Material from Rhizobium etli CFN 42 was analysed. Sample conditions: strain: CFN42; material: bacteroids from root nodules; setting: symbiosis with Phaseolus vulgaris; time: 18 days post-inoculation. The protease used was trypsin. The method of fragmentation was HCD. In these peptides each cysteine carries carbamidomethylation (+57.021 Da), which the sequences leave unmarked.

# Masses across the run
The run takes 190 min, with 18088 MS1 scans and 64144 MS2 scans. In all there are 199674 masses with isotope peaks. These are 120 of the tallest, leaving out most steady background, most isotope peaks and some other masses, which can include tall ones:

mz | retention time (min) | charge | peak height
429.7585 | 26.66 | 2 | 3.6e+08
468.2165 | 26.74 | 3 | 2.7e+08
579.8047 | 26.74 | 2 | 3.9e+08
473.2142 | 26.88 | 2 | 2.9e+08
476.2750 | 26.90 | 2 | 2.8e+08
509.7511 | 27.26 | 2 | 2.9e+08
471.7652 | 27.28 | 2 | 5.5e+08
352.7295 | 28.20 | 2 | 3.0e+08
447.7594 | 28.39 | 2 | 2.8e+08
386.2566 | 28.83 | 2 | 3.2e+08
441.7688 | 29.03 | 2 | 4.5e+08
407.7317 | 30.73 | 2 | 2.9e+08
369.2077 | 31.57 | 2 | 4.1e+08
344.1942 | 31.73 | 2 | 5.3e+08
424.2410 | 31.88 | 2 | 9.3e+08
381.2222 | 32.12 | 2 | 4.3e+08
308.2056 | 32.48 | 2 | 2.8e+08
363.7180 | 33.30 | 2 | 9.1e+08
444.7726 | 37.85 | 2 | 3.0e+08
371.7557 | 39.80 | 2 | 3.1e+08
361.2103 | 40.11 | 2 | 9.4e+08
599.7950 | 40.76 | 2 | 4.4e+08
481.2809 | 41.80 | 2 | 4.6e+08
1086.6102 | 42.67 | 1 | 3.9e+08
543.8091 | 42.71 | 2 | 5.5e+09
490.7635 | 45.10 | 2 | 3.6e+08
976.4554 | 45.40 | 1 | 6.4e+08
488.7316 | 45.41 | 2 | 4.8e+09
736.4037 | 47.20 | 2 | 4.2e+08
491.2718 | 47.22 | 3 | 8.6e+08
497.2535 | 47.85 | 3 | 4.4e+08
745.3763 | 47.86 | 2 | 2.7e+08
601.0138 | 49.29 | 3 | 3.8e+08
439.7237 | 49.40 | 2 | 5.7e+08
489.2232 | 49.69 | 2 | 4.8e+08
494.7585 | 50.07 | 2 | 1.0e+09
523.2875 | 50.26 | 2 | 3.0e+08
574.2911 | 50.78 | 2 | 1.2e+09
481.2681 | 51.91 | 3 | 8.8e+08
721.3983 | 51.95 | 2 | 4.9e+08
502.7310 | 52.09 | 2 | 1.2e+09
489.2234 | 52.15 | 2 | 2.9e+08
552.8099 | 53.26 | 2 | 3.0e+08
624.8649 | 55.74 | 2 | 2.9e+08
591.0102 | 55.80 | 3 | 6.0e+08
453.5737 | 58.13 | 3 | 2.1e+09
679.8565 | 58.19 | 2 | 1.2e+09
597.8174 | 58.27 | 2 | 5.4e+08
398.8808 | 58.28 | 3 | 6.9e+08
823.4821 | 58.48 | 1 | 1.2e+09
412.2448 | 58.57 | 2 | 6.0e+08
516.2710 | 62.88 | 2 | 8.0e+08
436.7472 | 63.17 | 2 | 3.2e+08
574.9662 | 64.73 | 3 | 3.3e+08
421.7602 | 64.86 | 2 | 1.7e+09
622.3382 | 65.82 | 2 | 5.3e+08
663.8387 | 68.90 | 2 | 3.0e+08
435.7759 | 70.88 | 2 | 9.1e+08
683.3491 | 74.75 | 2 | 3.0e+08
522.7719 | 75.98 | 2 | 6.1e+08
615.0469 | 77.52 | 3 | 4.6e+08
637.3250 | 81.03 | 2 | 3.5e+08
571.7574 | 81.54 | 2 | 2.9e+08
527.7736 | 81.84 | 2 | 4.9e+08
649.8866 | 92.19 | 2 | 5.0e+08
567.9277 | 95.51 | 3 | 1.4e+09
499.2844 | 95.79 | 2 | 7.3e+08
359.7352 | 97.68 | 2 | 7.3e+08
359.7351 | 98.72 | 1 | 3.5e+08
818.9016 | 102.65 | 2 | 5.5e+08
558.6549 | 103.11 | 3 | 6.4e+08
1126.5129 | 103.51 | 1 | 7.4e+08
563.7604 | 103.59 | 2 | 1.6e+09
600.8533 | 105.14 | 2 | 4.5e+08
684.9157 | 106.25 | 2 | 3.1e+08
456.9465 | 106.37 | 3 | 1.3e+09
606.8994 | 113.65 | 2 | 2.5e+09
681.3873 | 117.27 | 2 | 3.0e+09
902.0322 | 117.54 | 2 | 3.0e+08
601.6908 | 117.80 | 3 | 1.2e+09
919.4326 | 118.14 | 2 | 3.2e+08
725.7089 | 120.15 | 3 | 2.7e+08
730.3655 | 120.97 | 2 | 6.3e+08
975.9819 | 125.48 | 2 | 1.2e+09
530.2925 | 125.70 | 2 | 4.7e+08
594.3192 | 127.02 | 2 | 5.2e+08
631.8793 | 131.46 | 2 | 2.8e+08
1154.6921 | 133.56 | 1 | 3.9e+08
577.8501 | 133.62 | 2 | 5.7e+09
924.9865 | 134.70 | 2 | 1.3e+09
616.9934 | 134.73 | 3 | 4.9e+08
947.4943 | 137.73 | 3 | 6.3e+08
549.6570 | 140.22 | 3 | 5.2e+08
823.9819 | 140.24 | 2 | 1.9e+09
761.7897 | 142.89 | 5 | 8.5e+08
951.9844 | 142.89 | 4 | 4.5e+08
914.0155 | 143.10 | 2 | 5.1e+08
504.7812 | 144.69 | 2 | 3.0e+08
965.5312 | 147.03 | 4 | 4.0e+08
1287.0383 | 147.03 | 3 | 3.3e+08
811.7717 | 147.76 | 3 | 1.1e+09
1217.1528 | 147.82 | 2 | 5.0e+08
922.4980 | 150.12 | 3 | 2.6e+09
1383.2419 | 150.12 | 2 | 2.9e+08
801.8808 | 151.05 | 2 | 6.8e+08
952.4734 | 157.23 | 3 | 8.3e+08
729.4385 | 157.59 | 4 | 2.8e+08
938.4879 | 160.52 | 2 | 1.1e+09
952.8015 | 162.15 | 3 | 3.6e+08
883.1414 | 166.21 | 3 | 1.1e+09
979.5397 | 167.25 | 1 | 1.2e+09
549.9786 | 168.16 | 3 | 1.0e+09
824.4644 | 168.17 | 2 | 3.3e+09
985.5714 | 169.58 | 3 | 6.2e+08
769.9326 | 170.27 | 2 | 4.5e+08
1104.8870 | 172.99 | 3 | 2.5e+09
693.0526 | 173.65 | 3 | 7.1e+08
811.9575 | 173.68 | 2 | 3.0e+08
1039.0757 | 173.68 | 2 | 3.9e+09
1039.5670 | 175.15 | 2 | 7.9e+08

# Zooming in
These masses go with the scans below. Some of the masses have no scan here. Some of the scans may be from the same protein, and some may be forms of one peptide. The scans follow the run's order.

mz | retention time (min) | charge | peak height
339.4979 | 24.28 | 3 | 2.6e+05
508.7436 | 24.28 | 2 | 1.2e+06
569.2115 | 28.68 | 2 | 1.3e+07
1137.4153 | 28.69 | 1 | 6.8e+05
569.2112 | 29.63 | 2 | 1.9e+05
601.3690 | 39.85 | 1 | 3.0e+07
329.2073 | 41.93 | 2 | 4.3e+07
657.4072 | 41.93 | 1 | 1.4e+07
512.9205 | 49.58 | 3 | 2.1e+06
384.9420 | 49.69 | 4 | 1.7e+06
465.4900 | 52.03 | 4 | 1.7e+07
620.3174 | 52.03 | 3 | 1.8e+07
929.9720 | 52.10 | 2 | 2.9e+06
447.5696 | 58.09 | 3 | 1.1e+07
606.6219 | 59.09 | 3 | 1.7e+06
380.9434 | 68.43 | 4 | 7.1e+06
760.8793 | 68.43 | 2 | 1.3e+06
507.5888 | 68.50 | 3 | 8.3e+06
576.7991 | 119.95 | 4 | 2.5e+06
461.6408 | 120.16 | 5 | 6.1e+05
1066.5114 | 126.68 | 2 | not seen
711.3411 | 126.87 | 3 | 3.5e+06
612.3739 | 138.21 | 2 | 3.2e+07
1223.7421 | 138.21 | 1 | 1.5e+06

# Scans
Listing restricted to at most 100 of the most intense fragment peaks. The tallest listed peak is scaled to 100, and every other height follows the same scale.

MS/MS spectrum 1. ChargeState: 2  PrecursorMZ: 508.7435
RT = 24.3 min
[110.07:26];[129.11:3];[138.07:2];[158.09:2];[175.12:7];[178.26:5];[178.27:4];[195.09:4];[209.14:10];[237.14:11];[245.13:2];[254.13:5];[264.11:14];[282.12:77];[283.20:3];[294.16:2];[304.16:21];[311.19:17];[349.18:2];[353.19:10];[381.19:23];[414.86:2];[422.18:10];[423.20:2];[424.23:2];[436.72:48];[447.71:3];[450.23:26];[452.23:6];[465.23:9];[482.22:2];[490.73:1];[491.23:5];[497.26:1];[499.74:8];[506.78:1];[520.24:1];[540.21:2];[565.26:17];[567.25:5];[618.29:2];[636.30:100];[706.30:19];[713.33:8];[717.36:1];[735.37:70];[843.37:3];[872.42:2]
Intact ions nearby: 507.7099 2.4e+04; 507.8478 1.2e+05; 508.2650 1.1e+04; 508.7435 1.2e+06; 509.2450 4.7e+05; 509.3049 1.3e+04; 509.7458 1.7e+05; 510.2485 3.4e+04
Fragment ions: 175.12 = y1 +R, 349.18 = y3 +SS, 450.23 = y4 +T, 565.26 = y5 +D, 636.30 = y6 +A, 735.37 = y7 +V, 872.42 = y8 +H, 436.72 = y8++, 465.23 = y9++ +G, 282.12 = b3 +SGH, 381.19 = b4 +V, 452.23 = b5 +A, 567.25 = b6 +D, 158.09 = y1-NH3, 245.13 = y2-NH3, 618.29 = y6-H2O, 717.36 = y7-H2O, 264.11 = b3-H2O, 254.13 = a3, 353.19 = a4, 424.23 = a5, 499.74 = precursor-H2O++, 195.09 = int(GH), 209.14 = int(HV-CO), 237.14 = int(HV), 423.20 = int(HVAD), 110.07 = immonium H
Best match: SGHVADTSSR
Match confidence: 99%
Not ruled out: -
Source protein: Cysteine desulfurase (RHE_PD00222, Q79BF2)

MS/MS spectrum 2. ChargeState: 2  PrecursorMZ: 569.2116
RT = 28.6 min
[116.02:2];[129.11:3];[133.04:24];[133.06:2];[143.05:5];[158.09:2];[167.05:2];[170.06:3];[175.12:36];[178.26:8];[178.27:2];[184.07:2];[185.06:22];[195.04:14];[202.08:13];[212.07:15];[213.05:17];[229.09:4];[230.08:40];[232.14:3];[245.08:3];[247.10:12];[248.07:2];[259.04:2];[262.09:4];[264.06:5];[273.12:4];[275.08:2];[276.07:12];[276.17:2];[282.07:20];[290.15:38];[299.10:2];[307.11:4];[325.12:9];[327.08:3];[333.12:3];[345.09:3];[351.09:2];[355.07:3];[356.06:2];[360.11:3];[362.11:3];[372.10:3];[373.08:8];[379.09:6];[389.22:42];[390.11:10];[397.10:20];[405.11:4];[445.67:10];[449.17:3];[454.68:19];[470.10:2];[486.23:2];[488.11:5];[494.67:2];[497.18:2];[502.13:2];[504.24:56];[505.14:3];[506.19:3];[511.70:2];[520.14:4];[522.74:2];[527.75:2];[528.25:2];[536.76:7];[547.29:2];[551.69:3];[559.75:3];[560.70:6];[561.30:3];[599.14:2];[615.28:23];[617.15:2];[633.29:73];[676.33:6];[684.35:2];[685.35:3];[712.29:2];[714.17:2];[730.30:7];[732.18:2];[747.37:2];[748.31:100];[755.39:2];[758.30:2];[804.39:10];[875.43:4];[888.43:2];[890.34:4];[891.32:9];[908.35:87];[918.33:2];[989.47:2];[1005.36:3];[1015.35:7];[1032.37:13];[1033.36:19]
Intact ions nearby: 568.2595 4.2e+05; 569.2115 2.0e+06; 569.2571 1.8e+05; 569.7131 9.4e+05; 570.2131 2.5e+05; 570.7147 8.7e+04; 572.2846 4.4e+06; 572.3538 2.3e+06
Fragment ions: 175.12 = y1 +R, 290.15 = y2 +D, 389.22 = y3 +V, 504.24 = y4 +D, 633.29 = y5 +E, 748.31 = y6 +D, 908.35 = y7 +C, 454.68 = y7++, 511.70 = y8++ +N, 230.08 = b2 +DN, 390.11 = b3 +C, 505.14 = b4 +D, 158.09 = y1-NH3, 273.12 = y2-NH3, 486.23 = y4-H2O, 615.28 = y5-H2O, 730.30 = y6-H2O, 890.34 = y7-H2O, 891.32 = y7-NH3, 445.67 = y7-H2O++, 1005.36 = y8-NH3, 212.07 = b2-H2O, 213.05 = b2-NH3, 372.10 = b3-H2O, 373.08 = b3-NH3, 488.11 = b4-NH3, 617.15 = b5-NH3, 732.18 = b6-NH3, 202.08 = a2, 362.11 = a3, 560.70 = precursor-NH3++, 245.08 = int(DE), 248.07 = int(CD-CO), 275.08 = int(NC), 276.07 = int(CD), 360.11 = int(DED), 405.11 = int(CDE), 520.14 = int(CDED), 133.04 = immonium C(cam)
Best match: DNCDEDVDR
Match confidence: 99%
Not ruled out: -
Source protein: Cysteine desulfurase (RHE_PD00222, Q79BF2)

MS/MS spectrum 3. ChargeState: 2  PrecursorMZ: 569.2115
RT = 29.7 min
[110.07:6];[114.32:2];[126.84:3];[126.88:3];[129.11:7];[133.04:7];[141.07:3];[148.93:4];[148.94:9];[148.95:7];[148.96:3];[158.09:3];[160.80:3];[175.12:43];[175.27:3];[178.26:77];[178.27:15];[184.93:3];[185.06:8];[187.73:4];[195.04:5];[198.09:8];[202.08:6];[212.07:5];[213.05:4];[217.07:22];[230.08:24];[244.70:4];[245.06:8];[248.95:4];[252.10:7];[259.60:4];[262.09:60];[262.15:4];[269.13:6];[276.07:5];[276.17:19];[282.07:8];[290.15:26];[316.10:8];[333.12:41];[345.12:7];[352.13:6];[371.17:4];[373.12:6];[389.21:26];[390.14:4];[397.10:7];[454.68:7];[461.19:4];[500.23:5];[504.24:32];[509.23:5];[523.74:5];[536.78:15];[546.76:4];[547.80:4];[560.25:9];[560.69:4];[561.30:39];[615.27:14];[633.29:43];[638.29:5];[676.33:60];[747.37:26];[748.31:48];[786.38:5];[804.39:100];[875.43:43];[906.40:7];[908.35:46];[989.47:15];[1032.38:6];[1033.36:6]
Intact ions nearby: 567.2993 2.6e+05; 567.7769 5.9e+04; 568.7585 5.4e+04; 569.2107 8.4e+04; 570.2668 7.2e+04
The same precursor as scan 2. Recurring here: that scan's y1, y2, y3, y4, y5, y6, y7 and y7++.
Fragment ions: 175.12 = y1 +R, 290.15 = y2 +D, 389.21 = y3 +V, 504.24 = y4 +D, 633.29 = y5 +E, 748.31 = y6 +D, 908.35 = y7 +C, 454.68 = y7++, 230.08 = b2 +DN, 158.09 = y1-NH3, 615.27 = y5-H2O, 212.07 = b2-H2O, 213.05 = b2-NH3, 202.08 = a2, 560.69 = precursor-NH3++, 133.04 = immonium C(cam)
Best match: DNCDEDVDR
Match confidence: 99%
Not ruled out: -
Source protein: Cysteine desulfurase (RHE_PD00222, Q79BF2)

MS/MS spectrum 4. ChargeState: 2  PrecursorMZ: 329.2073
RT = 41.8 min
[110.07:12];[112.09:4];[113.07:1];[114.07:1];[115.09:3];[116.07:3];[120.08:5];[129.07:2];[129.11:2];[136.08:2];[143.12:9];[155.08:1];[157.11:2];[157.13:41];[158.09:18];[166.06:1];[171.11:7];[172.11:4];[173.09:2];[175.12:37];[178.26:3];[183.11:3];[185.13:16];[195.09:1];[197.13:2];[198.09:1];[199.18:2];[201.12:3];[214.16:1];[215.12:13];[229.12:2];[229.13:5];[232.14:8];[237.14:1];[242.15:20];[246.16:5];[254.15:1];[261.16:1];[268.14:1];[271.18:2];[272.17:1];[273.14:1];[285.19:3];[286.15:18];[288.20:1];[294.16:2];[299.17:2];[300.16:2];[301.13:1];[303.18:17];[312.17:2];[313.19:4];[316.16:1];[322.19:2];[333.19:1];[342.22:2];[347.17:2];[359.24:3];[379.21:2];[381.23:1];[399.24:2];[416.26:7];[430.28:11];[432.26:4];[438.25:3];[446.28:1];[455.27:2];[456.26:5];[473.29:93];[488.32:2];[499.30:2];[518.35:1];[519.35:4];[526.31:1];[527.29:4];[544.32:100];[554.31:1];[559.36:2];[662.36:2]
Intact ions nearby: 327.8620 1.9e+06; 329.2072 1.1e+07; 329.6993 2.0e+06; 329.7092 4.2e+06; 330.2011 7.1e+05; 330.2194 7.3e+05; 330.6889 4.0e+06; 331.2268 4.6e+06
Fragment ions: 175.12 = y1 +R, 232.14 = y2 +G, 303.18 = y3 +A, 416.26 = y4 +L, 473.29 = y5 +G, 544.32 = y6 +A, 185.13 = b2 +IA, 242.15 = b3 +G, 157.11 = y1-H2O, 158.09 = y1-NH3, 215.12 = y2-NH3, 286.15 = y3-NH3, 399.24 = y4-NH3, 456.26 = y5-NH3, 527.29 = y6-NH3, 157.13 = a2, 214.16 = a3, 129.07 = int(AG), 143.12 = int(GL-CO), 171.11 = int(GL), 299.17 = int(GLAG), 313.19 = int(AGLA), 112.09 = immonium R-NH3
Best match: IAGLAGR
Match confidence: 95%
Not ruled out: -
Source protein: Probable TRAP mannitol/C4-dicarboxylate transporter, substrate-binding protein (RHE_CH03619, Q2K462)

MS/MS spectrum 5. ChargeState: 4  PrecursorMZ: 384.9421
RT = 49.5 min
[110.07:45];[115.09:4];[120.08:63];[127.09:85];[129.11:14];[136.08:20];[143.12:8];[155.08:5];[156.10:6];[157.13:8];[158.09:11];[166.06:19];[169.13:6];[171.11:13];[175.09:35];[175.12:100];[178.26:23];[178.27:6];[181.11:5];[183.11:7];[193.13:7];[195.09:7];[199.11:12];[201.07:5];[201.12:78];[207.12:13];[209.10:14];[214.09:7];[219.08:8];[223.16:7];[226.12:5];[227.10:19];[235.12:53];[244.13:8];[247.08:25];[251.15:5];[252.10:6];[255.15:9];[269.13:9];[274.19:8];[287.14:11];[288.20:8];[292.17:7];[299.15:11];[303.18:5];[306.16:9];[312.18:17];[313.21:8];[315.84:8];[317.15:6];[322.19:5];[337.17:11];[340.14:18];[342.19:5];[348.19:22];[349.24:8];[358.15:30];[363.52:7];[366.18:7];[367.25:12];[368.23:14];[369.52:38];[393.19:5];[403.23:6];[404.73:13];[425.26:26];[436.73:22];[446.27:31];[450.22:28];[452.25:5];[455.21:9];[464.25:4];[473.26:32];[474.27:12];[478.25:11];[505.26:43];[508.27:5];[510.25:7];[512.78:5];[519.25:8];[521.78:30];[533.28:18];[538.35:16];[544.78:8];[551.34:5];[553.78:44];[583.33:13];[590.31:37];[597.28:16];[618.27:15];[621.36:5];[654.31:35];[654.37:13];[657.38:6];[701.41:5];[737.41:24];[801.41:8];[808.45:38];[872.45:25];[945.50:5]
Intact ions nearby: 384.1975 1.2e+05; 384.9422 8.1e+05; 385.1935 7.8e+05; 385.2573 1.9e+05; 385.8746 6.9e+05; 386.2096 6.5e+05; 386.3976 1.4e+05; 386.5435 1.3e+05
Fragment ions: 175.12 = y1 +R, 288.20 = y2 +I, 446.27 = y4 +GT, 583.33 = y5 +H, 292.17 = y5++, 654.37 = y6 +A, 801.41 = y7 +M(+15.99), 872.45 = y8 +A, 436.73 = y8++, 505.26 = y9++ +H, 337.17 = y9+++, 553.78 = y10++ +P, 369.52 = y10+++, 158.09 = y1-NH3, 737.41 = y7-CH4SO, 808.45 = y8-CH4SO, 404.73 = y8-CH4SO++, 945.50 = y9-CH4SO, 473.26 = y9-CH4SO++, 521.78 = y10-CH4SO++, 544.78 = y10-H2O++, 175.09 = a2, 306.16 = int(PHA), 110.07 = immonium H
Best match: AMDIPHAM(+15.99)AHGTIR
Match confidence: 99%
Not ruled out: -
Source protein: Cysteine desulfurase (RHE_PD00222, Q79BF2)
Another precursor seems to contribute: LGFGAM(+15.99)R, charge 2, m/z 384.20; its peaks: 171.11 = b2, 393.19 = y3, 450.22 = y4, 597.28 = y5, 654.31 = y6

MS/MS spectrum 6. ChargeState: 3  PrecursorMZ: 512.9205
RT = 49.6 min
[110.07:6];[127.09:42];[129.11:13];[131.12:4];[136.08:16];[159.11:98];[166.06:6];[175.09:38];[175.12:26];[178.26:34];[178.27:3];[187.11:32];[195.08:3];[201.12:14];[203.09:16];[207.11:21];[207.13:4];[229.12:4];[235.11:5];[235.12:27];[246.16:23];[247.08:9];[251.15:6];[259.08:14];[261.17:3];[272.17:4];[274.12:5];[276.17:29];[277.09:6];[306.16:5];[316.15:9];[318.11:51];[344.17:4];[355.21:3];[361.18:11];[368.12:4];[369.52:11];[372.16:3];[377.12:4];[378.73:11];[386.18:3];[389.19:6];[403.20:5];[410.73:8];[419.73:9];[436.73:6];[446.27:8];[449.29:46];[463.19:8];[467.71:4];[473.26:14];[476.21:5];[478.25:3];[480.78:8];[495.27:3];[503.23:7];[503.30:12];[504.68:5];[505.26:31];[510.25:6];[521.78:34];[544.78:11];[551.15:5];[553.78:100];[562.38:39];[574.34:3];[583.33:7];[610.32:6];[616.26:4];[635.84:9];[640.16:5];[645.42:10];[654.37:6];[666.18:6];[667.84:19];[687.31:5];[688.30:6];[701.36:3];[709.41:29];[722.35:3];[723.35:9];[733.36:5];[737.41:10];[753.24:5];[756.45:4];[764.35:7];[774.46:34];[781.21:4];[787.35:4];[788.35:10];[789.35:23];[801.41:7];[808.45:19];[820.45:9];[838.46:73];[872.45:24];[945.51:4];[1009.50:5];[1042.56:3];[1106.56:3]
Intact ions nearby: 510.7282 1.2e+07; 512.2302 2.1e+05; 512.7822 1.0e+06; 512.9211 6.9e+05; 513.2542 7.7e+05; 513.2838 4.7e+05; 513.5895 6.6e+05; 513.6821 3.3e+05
The same neutral mass as scan 5, in a different charge state and at about the same time. Shared peaks include scan 5's y4, y5, y6, y7, y8, y8++, y9++ and y10++.
Fragment ions: 175.12 = y1 +R, 446.27 = y4 +GTI, 583.33 = y5 +H, 654.37 = y6 +A, 801.41 = y7 +M(+15.99), 872.45 = y8 +A, 436.73 = y8++, 1009.50 = y9 +H, 505.26 = y9++, 1106.56 = y10 +P, 553.78 = y10++, 610.32 = y11++ +I, 667.84 = y12++ +D, 733.36 = y13++ +M, 203.09 = b2 +AM, 318.11 = b3 +D, 737.41 = y7-CH4SO, 808.45 = y8-CH4SO, 945.51 = y9-CH4SO, 473.26 = y9-CH4SO++, 1042.56 = y10-CH4SO, 521.78 = y10-CH4SO++, 544.78 = y10-H2O++, 635.84 = y12-CH4SO++, 701.36 = y13-CH4SO++, 175.09 = a2, 306.16 = int(PHA), 110.07 = immonium H
Best match: AMDIPHAM(+15.99)AHGTIR
Match confidence: 99%
Not ruled out: -
Source protein: Cysteine desulfurase (RHE_PD00222, Q79BF2)

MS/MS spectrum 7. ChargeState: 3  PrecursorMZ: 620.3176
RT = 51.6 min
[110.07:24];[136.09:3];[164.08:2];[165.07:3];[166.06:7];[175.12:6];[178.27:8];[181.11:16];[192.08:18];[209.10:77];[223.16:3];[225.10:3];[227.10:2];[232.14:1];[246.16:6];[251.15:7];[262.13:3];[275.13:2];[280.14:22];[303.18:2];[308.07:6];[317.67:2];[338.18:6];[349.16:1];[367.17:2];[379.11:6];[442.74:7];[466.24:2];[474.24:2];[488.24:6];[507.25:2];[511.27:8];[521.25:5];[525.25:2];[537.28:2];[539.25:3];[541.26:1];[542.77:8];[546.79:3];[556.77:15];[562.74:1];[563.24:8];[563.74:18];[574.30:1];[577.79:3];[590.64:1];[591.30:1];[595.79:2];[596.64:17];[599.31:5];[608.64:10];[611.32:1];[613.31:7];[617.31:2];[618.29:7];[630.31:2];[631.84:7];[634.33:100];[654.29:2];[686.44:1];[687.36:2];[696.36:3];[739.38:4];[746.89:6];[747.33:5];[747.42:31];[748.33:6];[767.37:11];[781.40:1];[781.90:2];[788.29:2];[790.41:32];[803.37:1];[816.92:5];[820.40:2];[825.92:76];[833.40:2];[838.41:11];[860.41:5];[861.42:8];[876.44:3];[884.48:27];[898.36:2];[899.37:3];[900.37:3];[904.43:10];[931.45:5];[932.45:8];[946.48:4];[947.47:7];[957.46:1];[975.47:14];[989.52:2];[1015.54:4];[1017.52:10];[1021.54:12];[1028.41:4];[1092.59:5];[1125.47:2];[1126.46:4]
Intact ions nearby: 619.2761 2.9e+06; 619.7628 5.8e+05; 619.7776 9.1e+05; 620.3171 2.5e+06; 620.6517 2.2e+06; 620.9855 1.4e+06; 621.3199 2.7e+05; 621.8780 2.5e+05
Fragment ions: 175.12 = y1 +R, 232.14 = y2 +G, 303.18 = y3 +A, 466.24 = y4 +Y, 537.28 = y5 +A, 634.33 = y6 +P, 317.67 = y6++, 747.42 = y7 +L, 884.48 = y8 +H, 442.74 = y8++, 1021.54 = y9 +H, 511.27 = y9++, 546.79 = y10++ +A, 631.84 = y12++ +GL, 696.36 = y13++ +E, 746.89 = y14++ +T, 790.41 = y15++ +S, 825.92 = y16++ +A, 596.64 = y17+++ +H, 209.10 = b2 +AH, 280.14 = b3 +A, 367.17 = b4 +S, 654.29 = b7 +TEG, 767.37 = b8 +L, 838.41 = b9 +A, 975.47 = b10 +H, 488.24 = b10++, 556.77 = b11++ +H, 613.31 = b12++ +L, 617.31 = y6-NH3, 687.36 = y13-H2O++, 781.40 = y15-H2O++, 816.92 = y16-H2O++, 262.13 = b3-H2O, 349.16 = b4-H2O, 820.40 = b9-H2O, 957.46 = b10-H2O, 181.11 = a2, 739.38 = a8, 947.47 = a10, 223.16 = int(HL-CO), 251.15 = int(HL), 275.13 = int(HH), 110.07 = immonium H, 781.90 = y15-H2O++ isotope
Best match: AHASTEGLAHHLPAYAGR
Match confidence: 99%
Not ruled out: -
Source protein: Phosphoglycerate kinase (pgk, Q2K4I1)

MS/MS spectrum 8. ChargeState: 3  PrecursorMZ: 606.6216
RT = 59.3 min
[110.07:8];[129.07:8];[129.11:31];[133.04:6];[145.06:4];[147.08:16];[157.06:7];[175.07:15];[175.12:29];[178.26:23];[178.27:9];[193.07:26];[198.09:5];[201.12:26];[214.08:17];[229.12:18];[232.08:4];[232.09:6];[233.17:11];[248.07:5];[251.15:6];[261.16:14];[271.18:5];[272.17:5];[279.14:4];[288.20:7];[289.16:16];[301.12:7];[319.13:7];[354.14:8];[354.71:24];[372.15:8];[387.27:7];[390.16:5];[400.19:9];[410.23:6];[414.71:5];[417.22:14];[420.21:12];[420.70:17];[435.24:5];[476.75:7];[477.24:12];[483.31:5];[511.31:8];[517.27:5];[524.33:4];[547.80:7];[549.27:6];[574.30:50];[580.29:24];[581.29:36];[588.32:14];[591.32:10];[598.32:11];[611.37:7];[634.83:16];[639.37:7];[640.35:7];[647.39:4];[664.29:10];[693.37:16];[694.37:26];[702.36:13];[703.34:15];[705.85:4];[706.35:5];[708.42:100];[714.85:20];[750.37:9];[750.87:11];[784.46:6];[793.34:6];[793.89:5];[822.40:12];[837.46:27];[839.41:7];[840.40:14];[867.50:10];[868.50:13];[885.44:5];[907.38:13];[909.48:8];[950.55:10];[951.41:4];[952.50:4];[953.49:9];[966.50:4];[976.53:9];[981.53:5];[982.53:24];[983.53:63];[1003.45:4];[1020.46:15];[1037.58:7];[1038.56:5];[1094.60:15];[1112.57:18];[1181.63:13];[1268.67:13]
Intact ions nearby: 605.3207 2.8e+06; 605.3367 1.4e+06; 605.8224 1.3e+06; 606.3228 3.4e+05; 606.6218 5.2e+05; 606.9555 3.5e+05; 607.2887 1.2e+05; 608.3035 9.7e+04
Fragment ions: 175.12 = y1 +R, 288.20 = y2 +L, 387.27 = y3 +V, 524.33 = y4 +H, 611.37 = y5 +S, 708.42 = y6 +P, 354.71 = y6++, 837.46 = y7 +E, 950.55 = y8 +L, 1037.58 = y9 +S, 1094.60 = y10 +G, 547.80 = y10++, 1181.63 = y11 +S, 591.32 = y11++, 1268.67 = y12 +S, 634.83 = y12++, 714.85 = y13++ +C, 750.37 = y14++ +A, 793.89 = y15++ +S, 822.40 = y16++ +G, 175.07 = b2 +SS, 232.09 = b3 +G, 319.13 = b4 +S, 390.16 = b5 +A, 271.18 = y2-NH3, 410.23 = y7-H2O++, 705.85 = y13-H2O++, 157.06 = b2-H2O, 214.08 = b3-H2O, 301.12 = b4-H2O, 372.15 = b5-H2O, 147.08 = a2, 110.07 = immonium H, 133.04 = immonium C(cam), 706.35 = y13-H2O++ isotope, 750.87 = y14++ isotope
Best match: SSGSACSSGSLEPSHVLR
Match confidence: 99%
Not ruled out: -
Source protein: Cysteine desulfurase (RHE_PD00222, Q79BF2)

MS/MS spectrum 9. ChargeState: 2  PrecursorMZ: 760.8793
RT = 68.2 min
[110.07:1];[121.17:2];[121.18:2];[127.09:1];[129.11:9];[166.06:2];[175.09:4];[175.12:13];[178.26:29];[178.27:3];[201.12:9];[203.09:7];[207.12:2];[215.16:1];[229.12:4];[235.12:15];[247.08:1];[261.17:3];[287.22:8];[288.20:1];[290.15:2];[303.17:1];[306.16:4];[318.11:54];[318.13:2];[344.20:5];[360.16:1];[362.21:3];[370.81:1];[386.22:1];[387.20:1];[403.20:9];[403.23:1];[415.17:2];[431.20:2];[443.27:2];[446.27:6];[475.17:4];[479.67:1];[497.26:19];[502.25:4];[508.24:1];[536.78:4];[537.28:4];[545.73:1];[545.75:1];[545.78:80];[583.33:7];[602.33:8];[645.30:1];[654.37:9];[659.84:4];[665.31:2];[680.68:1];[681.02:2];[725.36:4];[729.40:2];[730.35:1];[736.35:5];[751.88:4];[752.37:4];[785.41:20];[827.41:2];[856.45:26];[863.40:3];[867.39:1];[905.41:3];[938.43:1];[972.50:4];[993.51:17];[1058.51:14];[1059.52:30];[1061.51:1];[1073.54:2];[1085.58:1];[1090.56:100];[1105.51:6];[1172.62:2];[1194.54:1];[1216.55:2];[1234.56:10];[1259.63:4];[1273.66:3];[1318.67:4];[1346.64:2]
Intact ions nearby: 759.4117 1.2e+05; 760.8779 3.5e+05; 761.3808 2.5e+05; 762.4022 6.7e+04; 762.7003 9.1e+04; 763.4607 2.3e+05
Relative to scan 5, the neutral mass is about 16.00 Da lighter. The peaks in common include that scan's y1, y2, y4, y5 and y6. Shifted by that mass, divided by the ion's charge: that scan's y7 to 785.41, y8 to 856.45, y9++ to 497.26, y10++ to 545.78.
Fragment ions: 175.12 = y1 +R, 288.20 = y2 +I, 446.27 = y4 +GT, 583.33 = y5 +H, 654.37 = y6 +A, 785.41 = y7 +M, 856.45 = y8 +A, 993.51 = y9 +H, 497.26 = y9++, 1090.56 = y10 +P, 545.78 = y10++, 602.33 = y11++ +I, 1318.67 = y12 +D, 659.84 = y12++, 725.36 = y13++ +M, 203.09 = b2 +AM, 318.11 = b3 +D, 431.20 = b4 +I, 665.31 = b6 +PH, 736.35 = b7 +A, 867.39 = b8 +M, 938.43 = b9 +A, 1346.64 = b13, 1073.54 = y10-NH3, 536.78 = y10-H2O++, 175.09 = a2, 403.20 = a4, 751.88 = precursor-H2O++, 752.37 = precursor-NH3++, 201.12 = int(DI-CO), 207.12 = int(PH-CO), 229.12 = int(DI), 235.12 = int(PH), 247.08 = int(MD), 306.16 = int(PHA), 360.16 = int(MDI), 508.24 = int(PHAMA), 645.30 = int(PHAMAH), 110.07 = immonium H, 537.28 = y10-H2O++ isotope
Best match: AMDIPHAMAHGTIR
Match confidence: 99%
Not ruled out: -
Source protein: Cysteine desulfurase (RHE_PD00222, Q79BF2)

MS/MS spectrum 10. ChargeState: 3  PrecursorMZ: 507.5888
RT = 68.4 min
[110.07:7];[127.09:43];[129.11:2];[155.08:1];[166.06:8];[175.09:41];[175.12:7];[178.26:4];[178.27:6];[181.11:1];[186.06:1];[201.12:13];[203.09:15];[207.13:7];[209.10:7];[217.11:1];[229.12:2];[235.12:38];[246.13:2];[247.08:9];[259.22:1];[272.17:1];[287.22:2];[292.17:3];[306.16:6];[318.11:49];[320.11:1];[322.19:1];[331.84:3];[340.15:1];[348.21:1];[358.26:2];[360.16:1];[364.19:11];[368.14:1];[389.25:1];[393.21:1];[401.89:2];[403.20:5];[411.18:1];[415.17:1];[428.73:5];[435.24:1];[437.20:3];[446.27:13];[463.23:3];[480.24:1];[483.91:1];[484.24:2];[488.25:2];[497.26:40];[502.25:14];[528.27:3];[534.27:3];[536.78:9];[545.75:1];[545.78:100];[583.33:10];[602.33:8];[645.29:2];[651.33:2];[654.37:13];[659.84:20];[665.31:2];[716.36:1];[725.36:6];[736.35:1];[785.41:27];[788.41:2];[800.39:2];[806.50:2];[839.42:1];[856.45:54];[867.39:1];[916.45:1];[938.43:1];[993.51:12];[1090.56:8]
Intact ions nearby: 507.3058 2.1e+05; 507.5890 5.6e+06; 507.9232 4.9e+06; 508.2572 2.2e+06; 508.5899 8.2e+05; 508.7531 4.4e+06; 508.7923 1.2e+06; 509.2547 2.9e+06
The same neutral mass as scan 9, in a different charge state and at about the same time. Recurring here: that scan's y8, y9, y9++, y10, y10++, y11++, y12++ and y13++.
Fragment ions: 175.12 = y1 +R, 389.25 = y3 +TI, 446.27 = y4 +G, 583.33 = y5 +H, 292.17 = y5++, 654.37 = y6 +A, 785.41 = y7 +M, 393.21 = y7++, 856.45 = y8 +A, 428.73 = y8++, 993.51 = y9 +H, 497.26 = y9++, 1090.56 = y10 +P, 545.78 = y10++, 602.33 = y11++ +I, 401.89 = y11+++, 659.84 = y12++ +D, 725.36 = y13++ +M, 483.91 = y13+++, 203.09 = b2 +AM, 318.11 = b3 +D, 665.31 = b6 +IPH, 736.35 = b7 +A, 867.39 = b8 +M, 938.43 = b9 +A, 839.42 = y8-NH3, 488.25 = y9-H2O++, 536.78 = y10-H2O++, 651.33 = y12-NH3++, 716.36 = y13-H2O++, 175.09 = a2, 181.11 = int(HA-CO), 201.12 = int(DI-CO), 207.13 = int(PH-CO), 209.10 = int(HA), 229.12 = int(DI), 235.12 = int(PH), 247.08 = int(MD), 306.16 = int(PHA), 340.15 = int(HAM), 348.21 = int(IPH), 360.16 = int(MDI), 411.18 = int(HAMA), 437.20 = int(PHAM), 463.23 = int(DIPH), 645.29 = int(PHAMAH), 110.07 = immonium H, 484.24 = y13+++ isotope
Best match: AMDIPHAMAHGTIR
Match confidence: 99%
Not ruled out: -
Source protein: Cysteine desulfurase (RHE_PD00222, Q79BF2)

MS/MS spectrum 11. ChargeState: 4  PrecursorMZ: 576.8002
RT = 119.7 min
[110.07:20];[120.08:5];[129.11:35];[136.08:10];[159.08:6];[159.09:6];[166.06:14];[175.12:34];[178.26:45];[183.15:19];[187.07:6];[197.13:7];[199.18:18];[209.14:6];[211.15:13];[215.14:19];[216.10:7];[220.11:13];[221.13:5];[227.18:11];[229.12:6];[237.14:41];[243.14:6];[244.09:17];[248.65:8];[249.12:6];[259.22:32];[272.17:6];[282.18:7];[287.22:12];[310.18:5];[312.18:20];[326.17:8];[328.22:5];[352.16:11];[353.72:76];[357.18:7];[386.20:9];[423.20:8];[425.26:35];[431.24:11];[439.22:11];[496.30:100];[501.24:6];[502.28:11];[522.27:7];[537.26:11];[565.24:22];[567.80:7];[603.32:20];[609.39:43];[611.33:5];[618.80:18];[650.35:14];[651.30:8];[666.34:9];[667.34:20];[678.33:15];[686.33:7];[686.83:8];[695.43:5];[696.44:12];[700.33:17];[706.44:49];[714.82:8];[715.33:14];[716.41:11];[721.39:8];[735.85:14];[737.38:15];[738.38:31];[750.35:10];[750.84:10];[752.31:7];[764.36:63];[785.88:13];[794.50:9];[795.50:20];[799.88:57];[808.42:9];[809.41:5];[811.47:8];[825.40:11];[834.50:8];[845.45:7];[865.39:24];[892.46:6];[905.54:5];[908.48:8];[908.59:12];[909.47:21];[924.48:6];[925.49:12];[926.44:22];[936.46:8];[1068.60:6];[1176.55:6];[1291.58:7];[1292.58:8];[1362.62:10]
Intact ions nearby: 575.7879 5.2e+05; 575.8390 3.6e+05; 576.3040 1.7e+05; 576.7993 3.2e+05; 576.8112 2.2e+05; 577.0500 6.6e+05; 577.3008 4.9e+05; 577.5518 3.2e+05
Fragment ions: 175.12 = y1 +R, 312.18 = y2 +H, 425.26 = y3 +L, 496.30 = y4 +A, 248.65 = y4++, 609.39 = y5 +L, 706.44 = y6 +P, 353.72 = y6++, 834.50 = y8 +GA, 905.54 = y9 +A, 1068.60 = y10 +Y, 237.14 = b2 +VH, 352.16 = b3 +D, 423.20 = b4 +A, 522.27 = b5 +V, 936.46 = b8 +EVW, 537.26 = b9++ +H, 618.80 = b10++ +Y, 700.33 = b11++ +Y, 735.85 = b12++ +A, 764.36 = b13++ +G, 799.88 = b14++ +A, 209.14 = a2, 159.08 = int(DA-CO), 183.15 = int(PL-CO), 187.07 = int(DA), 211.15 = int(PL), 229.12 = int(VE), 282.18 = int(APL), 110.07 = immonium H, 136.08 = immonium Y, 159.09 = immonium W
Best match: VHDAVEVWHYYAGAPLALHR
Match confidence: 99%
Not ruled out: -
Source protein: Hypothetical conserved protein (RHE_CH03813, Q2K3M5)

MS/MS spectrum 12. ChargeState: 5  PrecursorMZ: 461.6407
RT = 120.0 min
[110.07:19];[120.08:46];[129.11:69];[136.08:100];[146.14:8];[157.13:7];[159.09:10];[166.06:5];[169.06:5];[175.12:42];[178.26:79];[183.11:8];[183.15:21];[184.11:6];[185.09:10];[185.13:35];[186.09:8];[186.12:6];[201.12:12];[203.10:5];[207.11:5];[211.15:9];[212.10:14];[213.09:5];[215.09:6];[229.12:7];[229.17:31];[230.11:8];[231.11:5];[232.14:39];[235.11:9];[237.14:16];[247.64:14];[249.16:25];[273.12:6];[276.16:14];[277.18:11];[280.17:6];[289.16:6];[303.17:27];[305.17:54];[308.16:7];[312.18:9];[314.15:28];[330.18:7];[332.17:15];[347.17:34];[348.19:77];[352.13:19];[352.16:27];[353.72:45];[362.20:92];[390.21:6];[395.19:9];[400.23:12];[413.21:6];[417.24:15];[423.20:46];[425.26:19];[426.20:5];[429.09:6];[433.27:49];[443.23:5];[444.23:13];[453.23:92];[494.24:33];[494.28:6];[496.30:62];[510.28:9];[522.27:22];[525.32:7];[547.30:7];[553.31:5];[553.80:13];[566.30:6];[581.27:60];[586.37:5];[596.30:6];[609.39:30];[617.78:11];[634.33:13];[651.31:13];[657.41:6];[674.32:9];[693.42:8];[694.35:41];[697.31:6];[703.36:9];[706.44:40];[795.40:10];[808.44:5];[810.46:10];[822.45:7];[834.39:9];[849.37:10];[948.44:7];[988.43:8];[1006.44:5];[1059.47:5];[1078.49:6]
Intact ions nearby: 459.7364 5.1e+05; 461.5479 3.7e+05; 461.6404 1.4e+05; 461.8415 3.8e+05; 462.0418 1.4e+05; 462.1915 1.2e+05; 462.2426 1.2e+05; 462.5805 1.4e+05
Same neutral mass as scan 11, at another charge and at about the same time. Recurring here: that scan's b5, y1, y2, y3, y4, y5, y6 and y6++.
Fragment ions: 175.12 = y1 +R, 312.18 = y2 +H, 425.26 = y3 +L, 496.30 = y4 +A, 609.39 = y5 +L, 706.44 = y6 +P, 353.72 = y6++, 237.14 = b2 +VH, 352.16 = b3 +D, 423.20 = b4 +A, 212.10 = b4++, 522.27 = b5 +V, 651.31 = b6 +E, 494.28 = a5, 110.07 = immonium H, 136.08 = immonium Y, 159.09 = immonium W
Best match: VHDAVEVWHYYAGAPLALHR
Match confidence: 99%
Not ruled out: -
Source protein: Hypothetical conserved protein (RHE_CH03813, Q2K3M5)

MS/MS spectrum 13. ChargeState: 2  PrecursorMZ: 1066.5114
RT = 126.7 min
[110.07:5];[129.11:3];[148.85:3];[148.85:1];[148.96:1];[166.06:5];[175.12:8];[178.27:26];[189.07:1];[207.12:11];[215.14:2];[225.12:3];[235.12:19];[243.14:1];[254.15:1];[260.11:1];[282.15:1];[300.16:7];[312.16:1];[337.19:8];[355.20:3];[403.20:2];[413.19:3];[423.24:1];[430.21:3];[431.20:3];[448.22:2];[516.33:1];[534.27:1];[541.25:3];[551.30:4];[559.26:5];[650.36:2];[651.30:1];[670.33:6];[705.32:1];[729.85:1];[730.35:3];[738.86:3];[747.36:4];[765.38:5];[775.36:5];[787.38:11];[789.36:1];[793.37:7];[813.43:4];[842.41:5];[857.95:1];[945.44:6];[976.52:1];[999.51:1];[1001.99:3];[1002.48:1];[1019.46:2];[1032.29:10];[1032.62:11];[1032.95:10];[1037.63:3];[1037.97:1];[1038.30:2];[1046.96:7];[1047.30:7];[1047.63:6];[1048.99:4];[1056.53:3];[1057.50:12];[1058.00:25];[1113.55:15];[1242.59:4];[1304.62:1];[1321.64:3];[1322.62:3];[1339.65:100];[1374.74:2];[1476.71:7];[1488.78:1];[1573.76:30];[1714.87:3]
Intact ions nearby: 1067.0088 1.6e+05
Fragment ions: 175.12 = y1 +R, 423.24 = y3 +TF, 551.30 = y4 +Q, 650.36 = y5 +V, 813.43 = y6 +Y, 999.51 = y7 +W, 1056.53 = y8 +G, 1113.55 = y9 +G, 1242.59 = y10 +E, 1339.65 = y11 +P, 670.33 = y11++, 1476.71 = y12 +H, 738.86 = y12++, 1573.76 = y13 +P, 787.38 = y13++, 945.44 = y16++ +GMQ, 1001.99 = y17++ +L, 243.14 = b2 +EL, 300.16 = b3 +G, 431.20 = b4 +M, 559.26 = b5 +Q, 793.37 = b7 +PH, 1019.46 = b9 +PE, 534.27 = y4-NH3, 1321.64 = y11-H2O, 1322.62 = y11-NH3, 729.85 = y12-H2O++, 730.35 = y12-NH3++, 842.41 = y14-H2O++, 225.12 = b2-H2O, 282.15 = b3-H2O, 413.19 = b4-H2O, 541.25 = b5-H2O, 775.36 = b7-H2O, 651.30 = b12-H2O++, 215.14 = a2, 403.20 = a4, 765.38 = a7, 1057.50 = precursor-H2O++, 1058.00 = precursor-NH3++, 189.07 = int(GM), 207.12 = int(PH-CO), 235.12 = int(PH), 260.11 = int(MQ), 430.21 = int(LGMQ), 110.07 = immonium H
Best match: ELGMQPHPEGGWYVQTFR
Match confidence: 99%
Not ruled out: -
Source protein: Hypothetical conserved protein (RHE_CH03813, Q2K3M5)

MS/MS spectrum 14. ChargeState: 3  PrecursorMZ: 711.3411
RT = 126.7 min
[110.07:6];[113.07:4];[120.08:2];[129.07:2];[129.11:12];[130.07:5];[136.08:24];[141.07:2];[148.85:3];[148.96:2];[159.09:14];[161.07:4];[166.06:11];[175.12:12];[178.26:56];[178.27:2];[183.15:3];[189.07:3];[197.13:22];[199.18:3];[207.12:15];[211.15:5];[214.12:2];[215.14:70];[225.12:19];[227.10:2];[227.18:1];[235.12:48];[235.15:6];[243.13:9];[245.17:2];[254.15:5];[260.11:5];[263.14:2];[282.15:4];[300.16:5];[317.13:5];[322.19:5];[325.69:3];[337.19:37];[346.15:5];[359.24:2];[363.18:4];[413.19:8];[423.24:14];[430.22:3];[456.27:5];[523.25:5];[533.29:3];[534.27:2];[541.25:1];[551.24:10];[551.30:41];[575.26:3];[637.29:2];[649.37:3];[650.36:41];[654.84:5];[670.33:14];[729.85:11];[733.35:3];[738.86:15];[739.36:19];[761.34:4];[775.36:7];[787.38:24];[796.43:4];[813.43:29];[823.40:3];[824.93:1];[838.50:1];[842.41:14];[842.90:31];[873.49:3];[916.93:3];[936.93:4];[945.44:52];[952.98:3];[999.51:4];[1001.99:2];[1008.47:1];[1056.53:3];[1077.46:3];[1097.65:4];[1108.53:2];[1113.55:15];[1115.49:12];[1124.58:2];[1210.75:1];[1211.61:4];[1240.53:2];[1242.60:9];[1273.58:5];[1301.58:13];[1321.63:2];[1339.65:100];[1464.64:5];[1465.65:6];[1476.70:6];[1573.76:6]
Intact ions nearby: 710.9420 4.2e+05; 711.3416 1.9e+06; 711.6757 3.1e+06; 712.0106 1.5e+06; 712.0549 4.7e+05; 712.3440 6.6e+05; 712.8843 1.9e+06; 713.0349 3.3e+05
Same neutral mass as scan 13, in a different charge state and at about the same time. Recurring here: scan 13's y11, y11++, y12, y12++, y13, y13++, y16++ and y17++.
Fragment ions: 175.12 = y1 +R, 322.19 = y2 +F, 423.24 = y3 +T, 551.30 = y4 +Q, 650.36 = y5 +V, 325.69 = y5++, 813.43 = y6 +Y, 999.51 = y7 +W, 1056.53 = y8 +G, 1113.55 = y9 +G, 1242.60 = y10 +E, 1339.65 = y11 +P, 670.33 = y11++, 1476.70 = y12 +H, 738.86 = y12++, 1573.76 = y13 +P, 787.38 = y13++, 916.93 = y15++ +MQ, 945.44 = y16++ +G, 1001.99 = y17++ +L, 243.13 = b2 +EL, 300.16 = b3 +G, 533.29 = y4-H2O, 534.27 = y4-NH3, 1321.63 = y11-H2O, 729.85 = y12-H2O++, 842.41 = y14-H2O++, 842.90 = y14-NH3++, 936.93 = y16-NH3++, 225.12 = b2-H2O, 282.15 = b3-H2O, 413.19 = b4-H2O, 541.25 = b5-H2O, 775.36 = b7-H2O, 1115.49 = b11-H2O, 1301.58 = b12-H2O, 1464.64 = b13-H2O, 215.14 = a2, 161.07 = int(GM-CO), 189.07 = int(GM), 207.12 = int(PH-CO), 227.10 = int(PE), 235.12 = int(PH), 235.15 = int(YV-CO), 260.11 = int(MQ), 263.14 = int(YV), 317.13 = int(GMQ), 363.18 = int(QPH), 430.22 = int(LGMQ), 575.26 = int(PHPEGG), 110.07 = immonium H, 120.08 = immonium F, 136.08 = immonium Y, 159.09 = immonium W, 739.36 = y12++ isotope, 1465.65 = b13-H2O isotope
Best match: ELGMQPHPEGGWYVQTFR
Match confidence: 99%
Not ruled out: -
Source protein: Hypothetical conserved protein (RHE_CH03813, Q2K3M5)

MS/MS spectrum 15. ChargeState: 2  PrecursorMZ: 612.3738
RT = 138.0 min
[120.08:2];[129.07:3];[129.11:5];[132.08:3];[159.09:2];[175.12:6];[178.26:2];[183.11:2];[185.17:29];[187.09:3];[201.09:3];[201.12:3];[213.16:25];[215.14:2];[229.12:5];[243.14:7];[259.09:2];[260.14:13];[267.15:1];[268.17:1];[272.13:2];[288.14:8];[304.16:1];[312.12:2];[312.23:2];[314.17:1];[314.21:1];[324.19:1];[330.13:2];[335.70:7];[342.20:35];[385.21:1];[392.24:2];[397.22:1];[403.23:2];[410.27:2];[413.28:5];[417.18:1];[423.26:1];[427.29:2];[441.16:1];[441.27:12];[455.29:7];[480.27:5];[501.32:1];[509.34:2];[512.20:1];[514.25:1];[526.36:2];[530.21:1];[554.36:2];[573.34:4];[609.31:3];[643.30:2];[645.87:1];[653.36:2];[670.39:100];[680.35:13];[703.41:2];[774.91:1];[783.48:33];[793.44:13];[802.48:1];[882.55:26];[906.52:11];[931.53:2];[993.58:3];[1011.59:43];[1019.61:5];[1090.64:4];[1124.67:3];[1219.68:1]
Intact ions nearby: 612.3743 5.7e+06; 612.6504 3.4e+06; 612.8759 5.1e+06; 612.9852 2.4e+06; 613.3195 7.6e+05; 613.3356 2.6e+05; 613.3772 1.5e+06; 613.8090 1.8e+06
Fragment ions: 175.12 = y1 +R, 304.16 = y2 +E, 403.23 = y3 +V, 573.34 = y5 +GI, 670.39 = y6 +P, 335.70 = y6++, 783.48 = y7 +L, 392.24 = y7++, 882.55 = y8 +V, 1011.59 = y9 +E, 1124.67 = y10 +L, 213.16 = b2 +VL, 342.20 = b3 +E, 441.27 = b4 +V, 554.36 = b5 +L, 653.36 = y6-NH3, 993.58 = y9-H2O, 324.19 = b3-H2O, 423.26 = b4-H2O, 185.17 = a2, 314.21 = a3, 413.28 = a4, 526.36 = a5, 201.12 = int(EV-CO), 215.14 = int(LE-CO), 229.12 = int(EV), 243.14 = int(LE), 268.17 = int(LPG), 455.29 = int(LEVL)
Best match: VLEVLPGIVER
Match confidence: 99%
Not ruled out: -
Source protein: Cysteine desulfurase (RHE_PD00222, Q79BF2)
Another precursor seems to contribute: TWEEAEALLIAEHPAR, charge 3, m/z 612.65; its peaks: 288.14 = b2, 417.18 = b3, 480.27 = y4, 609.31 = y5, 680.35 = y6, 793.44 = y7, 906.52 = y8, 1019.61 = y9, 1090.64 = y10, 1219.68 = y11

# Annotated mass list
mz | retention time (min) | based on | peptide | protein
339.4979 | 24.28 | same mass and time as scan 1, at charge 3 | SGHVADTSSR | Cysteine desulfurase (Q79BF2)
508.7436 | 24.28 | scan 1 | SGHVADTSSR | Cysteine desulfurase (Q79BF2)
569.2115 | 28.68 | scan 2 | DNCDEDVDR | Cysteine desulfurase (Q79BF2)
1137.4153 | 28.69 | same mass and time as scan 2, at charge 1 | DNCDEDVDR | Cysteine desulfurase (Q79BF2)
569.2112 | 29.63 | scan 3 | DNCDEDVDR | Cysteine desulfurase (Q79BF2)
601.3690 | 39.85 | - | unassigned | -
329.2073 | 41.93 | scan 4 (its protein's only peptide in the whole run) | IAGLAGR | Probable TRAP mannitol/C4-dicarboxylate transporter, substrate-binding protein (Q2K462) (rests on one peptide)
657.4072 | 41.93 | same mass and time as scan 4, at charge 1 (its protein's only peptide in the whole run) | IAGLAGR | Probable TRAP mannitol/C4-dicarboxylate transporter, substrate-binding protein (Q2K462) (rests on one peptide)
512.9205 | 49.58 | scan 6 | AMDIPHAM(+15.99)AHGTIR | Cysteine desulfurase (Q79BF2)
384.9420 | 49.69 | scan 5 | AMDIPHAM(+15.99)AHGTIR | Cysteine desulfurase (Q79BF2)
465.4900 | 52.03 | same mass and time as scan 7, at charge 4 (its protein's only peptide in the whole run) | AHASTEGLAHHLPAYAGR | pgk (rests on one peptide)
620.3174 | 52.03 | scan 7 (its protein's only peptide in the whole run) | AHASTEGLAHHLPAYAGR | pgk (rests on one peptide)
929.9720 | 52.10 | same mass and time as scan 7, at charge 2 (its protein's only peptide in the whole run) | AHASTEGLAHHLPAYAGR | pgk (rests on one peptide)
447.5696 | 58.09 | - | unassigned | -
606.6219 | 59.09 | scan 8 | SSGSACSSGSLEPSHVLR | Cysteine desulfurase (Q79BF2)
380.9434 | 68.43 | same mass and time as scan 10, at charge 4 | AMDIPHAMAHGTIR | Cysteine desulfurase (Q79BF2)
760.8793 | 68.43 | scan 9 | AMDIPHAMAHGTIR | Cysteine desulfurase (Q79BF2)
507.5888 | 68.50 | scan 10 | AMDIPHAMAHGTIR | Cysteine desulfurase (Q79BF2)
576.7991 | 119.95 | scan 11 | VHDAVEVWHYYAGAPLALHR | Hypothetical conserved protein (Q2K3M5)
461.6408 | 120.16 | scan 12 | VHDAVEVWHYYAGAPLALHR | Hypothetical conserved protein (Q2K3M5)
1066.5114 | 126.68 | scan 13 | ELGMQPHPEGGWYVQTFR | Hypothetical conserved protein (Q2K3M5)
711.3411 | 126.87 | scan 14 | ELGMQPHPEGGWYVQTFR | Hypothetical conserved protein (Q2K3M5)
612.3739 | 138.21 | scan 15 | VLEVLPGIVER | Cysteine desulfurase (Q79BF2)
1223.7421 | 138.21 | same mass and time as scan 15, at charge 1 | VLEVLPGIVER | Cysteine desulfurase (Q79BF2)

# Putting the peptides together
- Scans 1, 2, 3, 5, 6, 8, 9, 10 and 15: 5 peptides of Cysteine desulfurase (RHE_PD00222, Q79BF2). These scans cover residues 321-352, 358-377 and 384-393 of its 398 residues.
- Scans 11, 12, 13 and 14: 2 peptides of Hypothetical conserved protein (RHE_CH03813, Q2K3M5). These scans cover residues 9-26 and 54-73 of its 140 residues.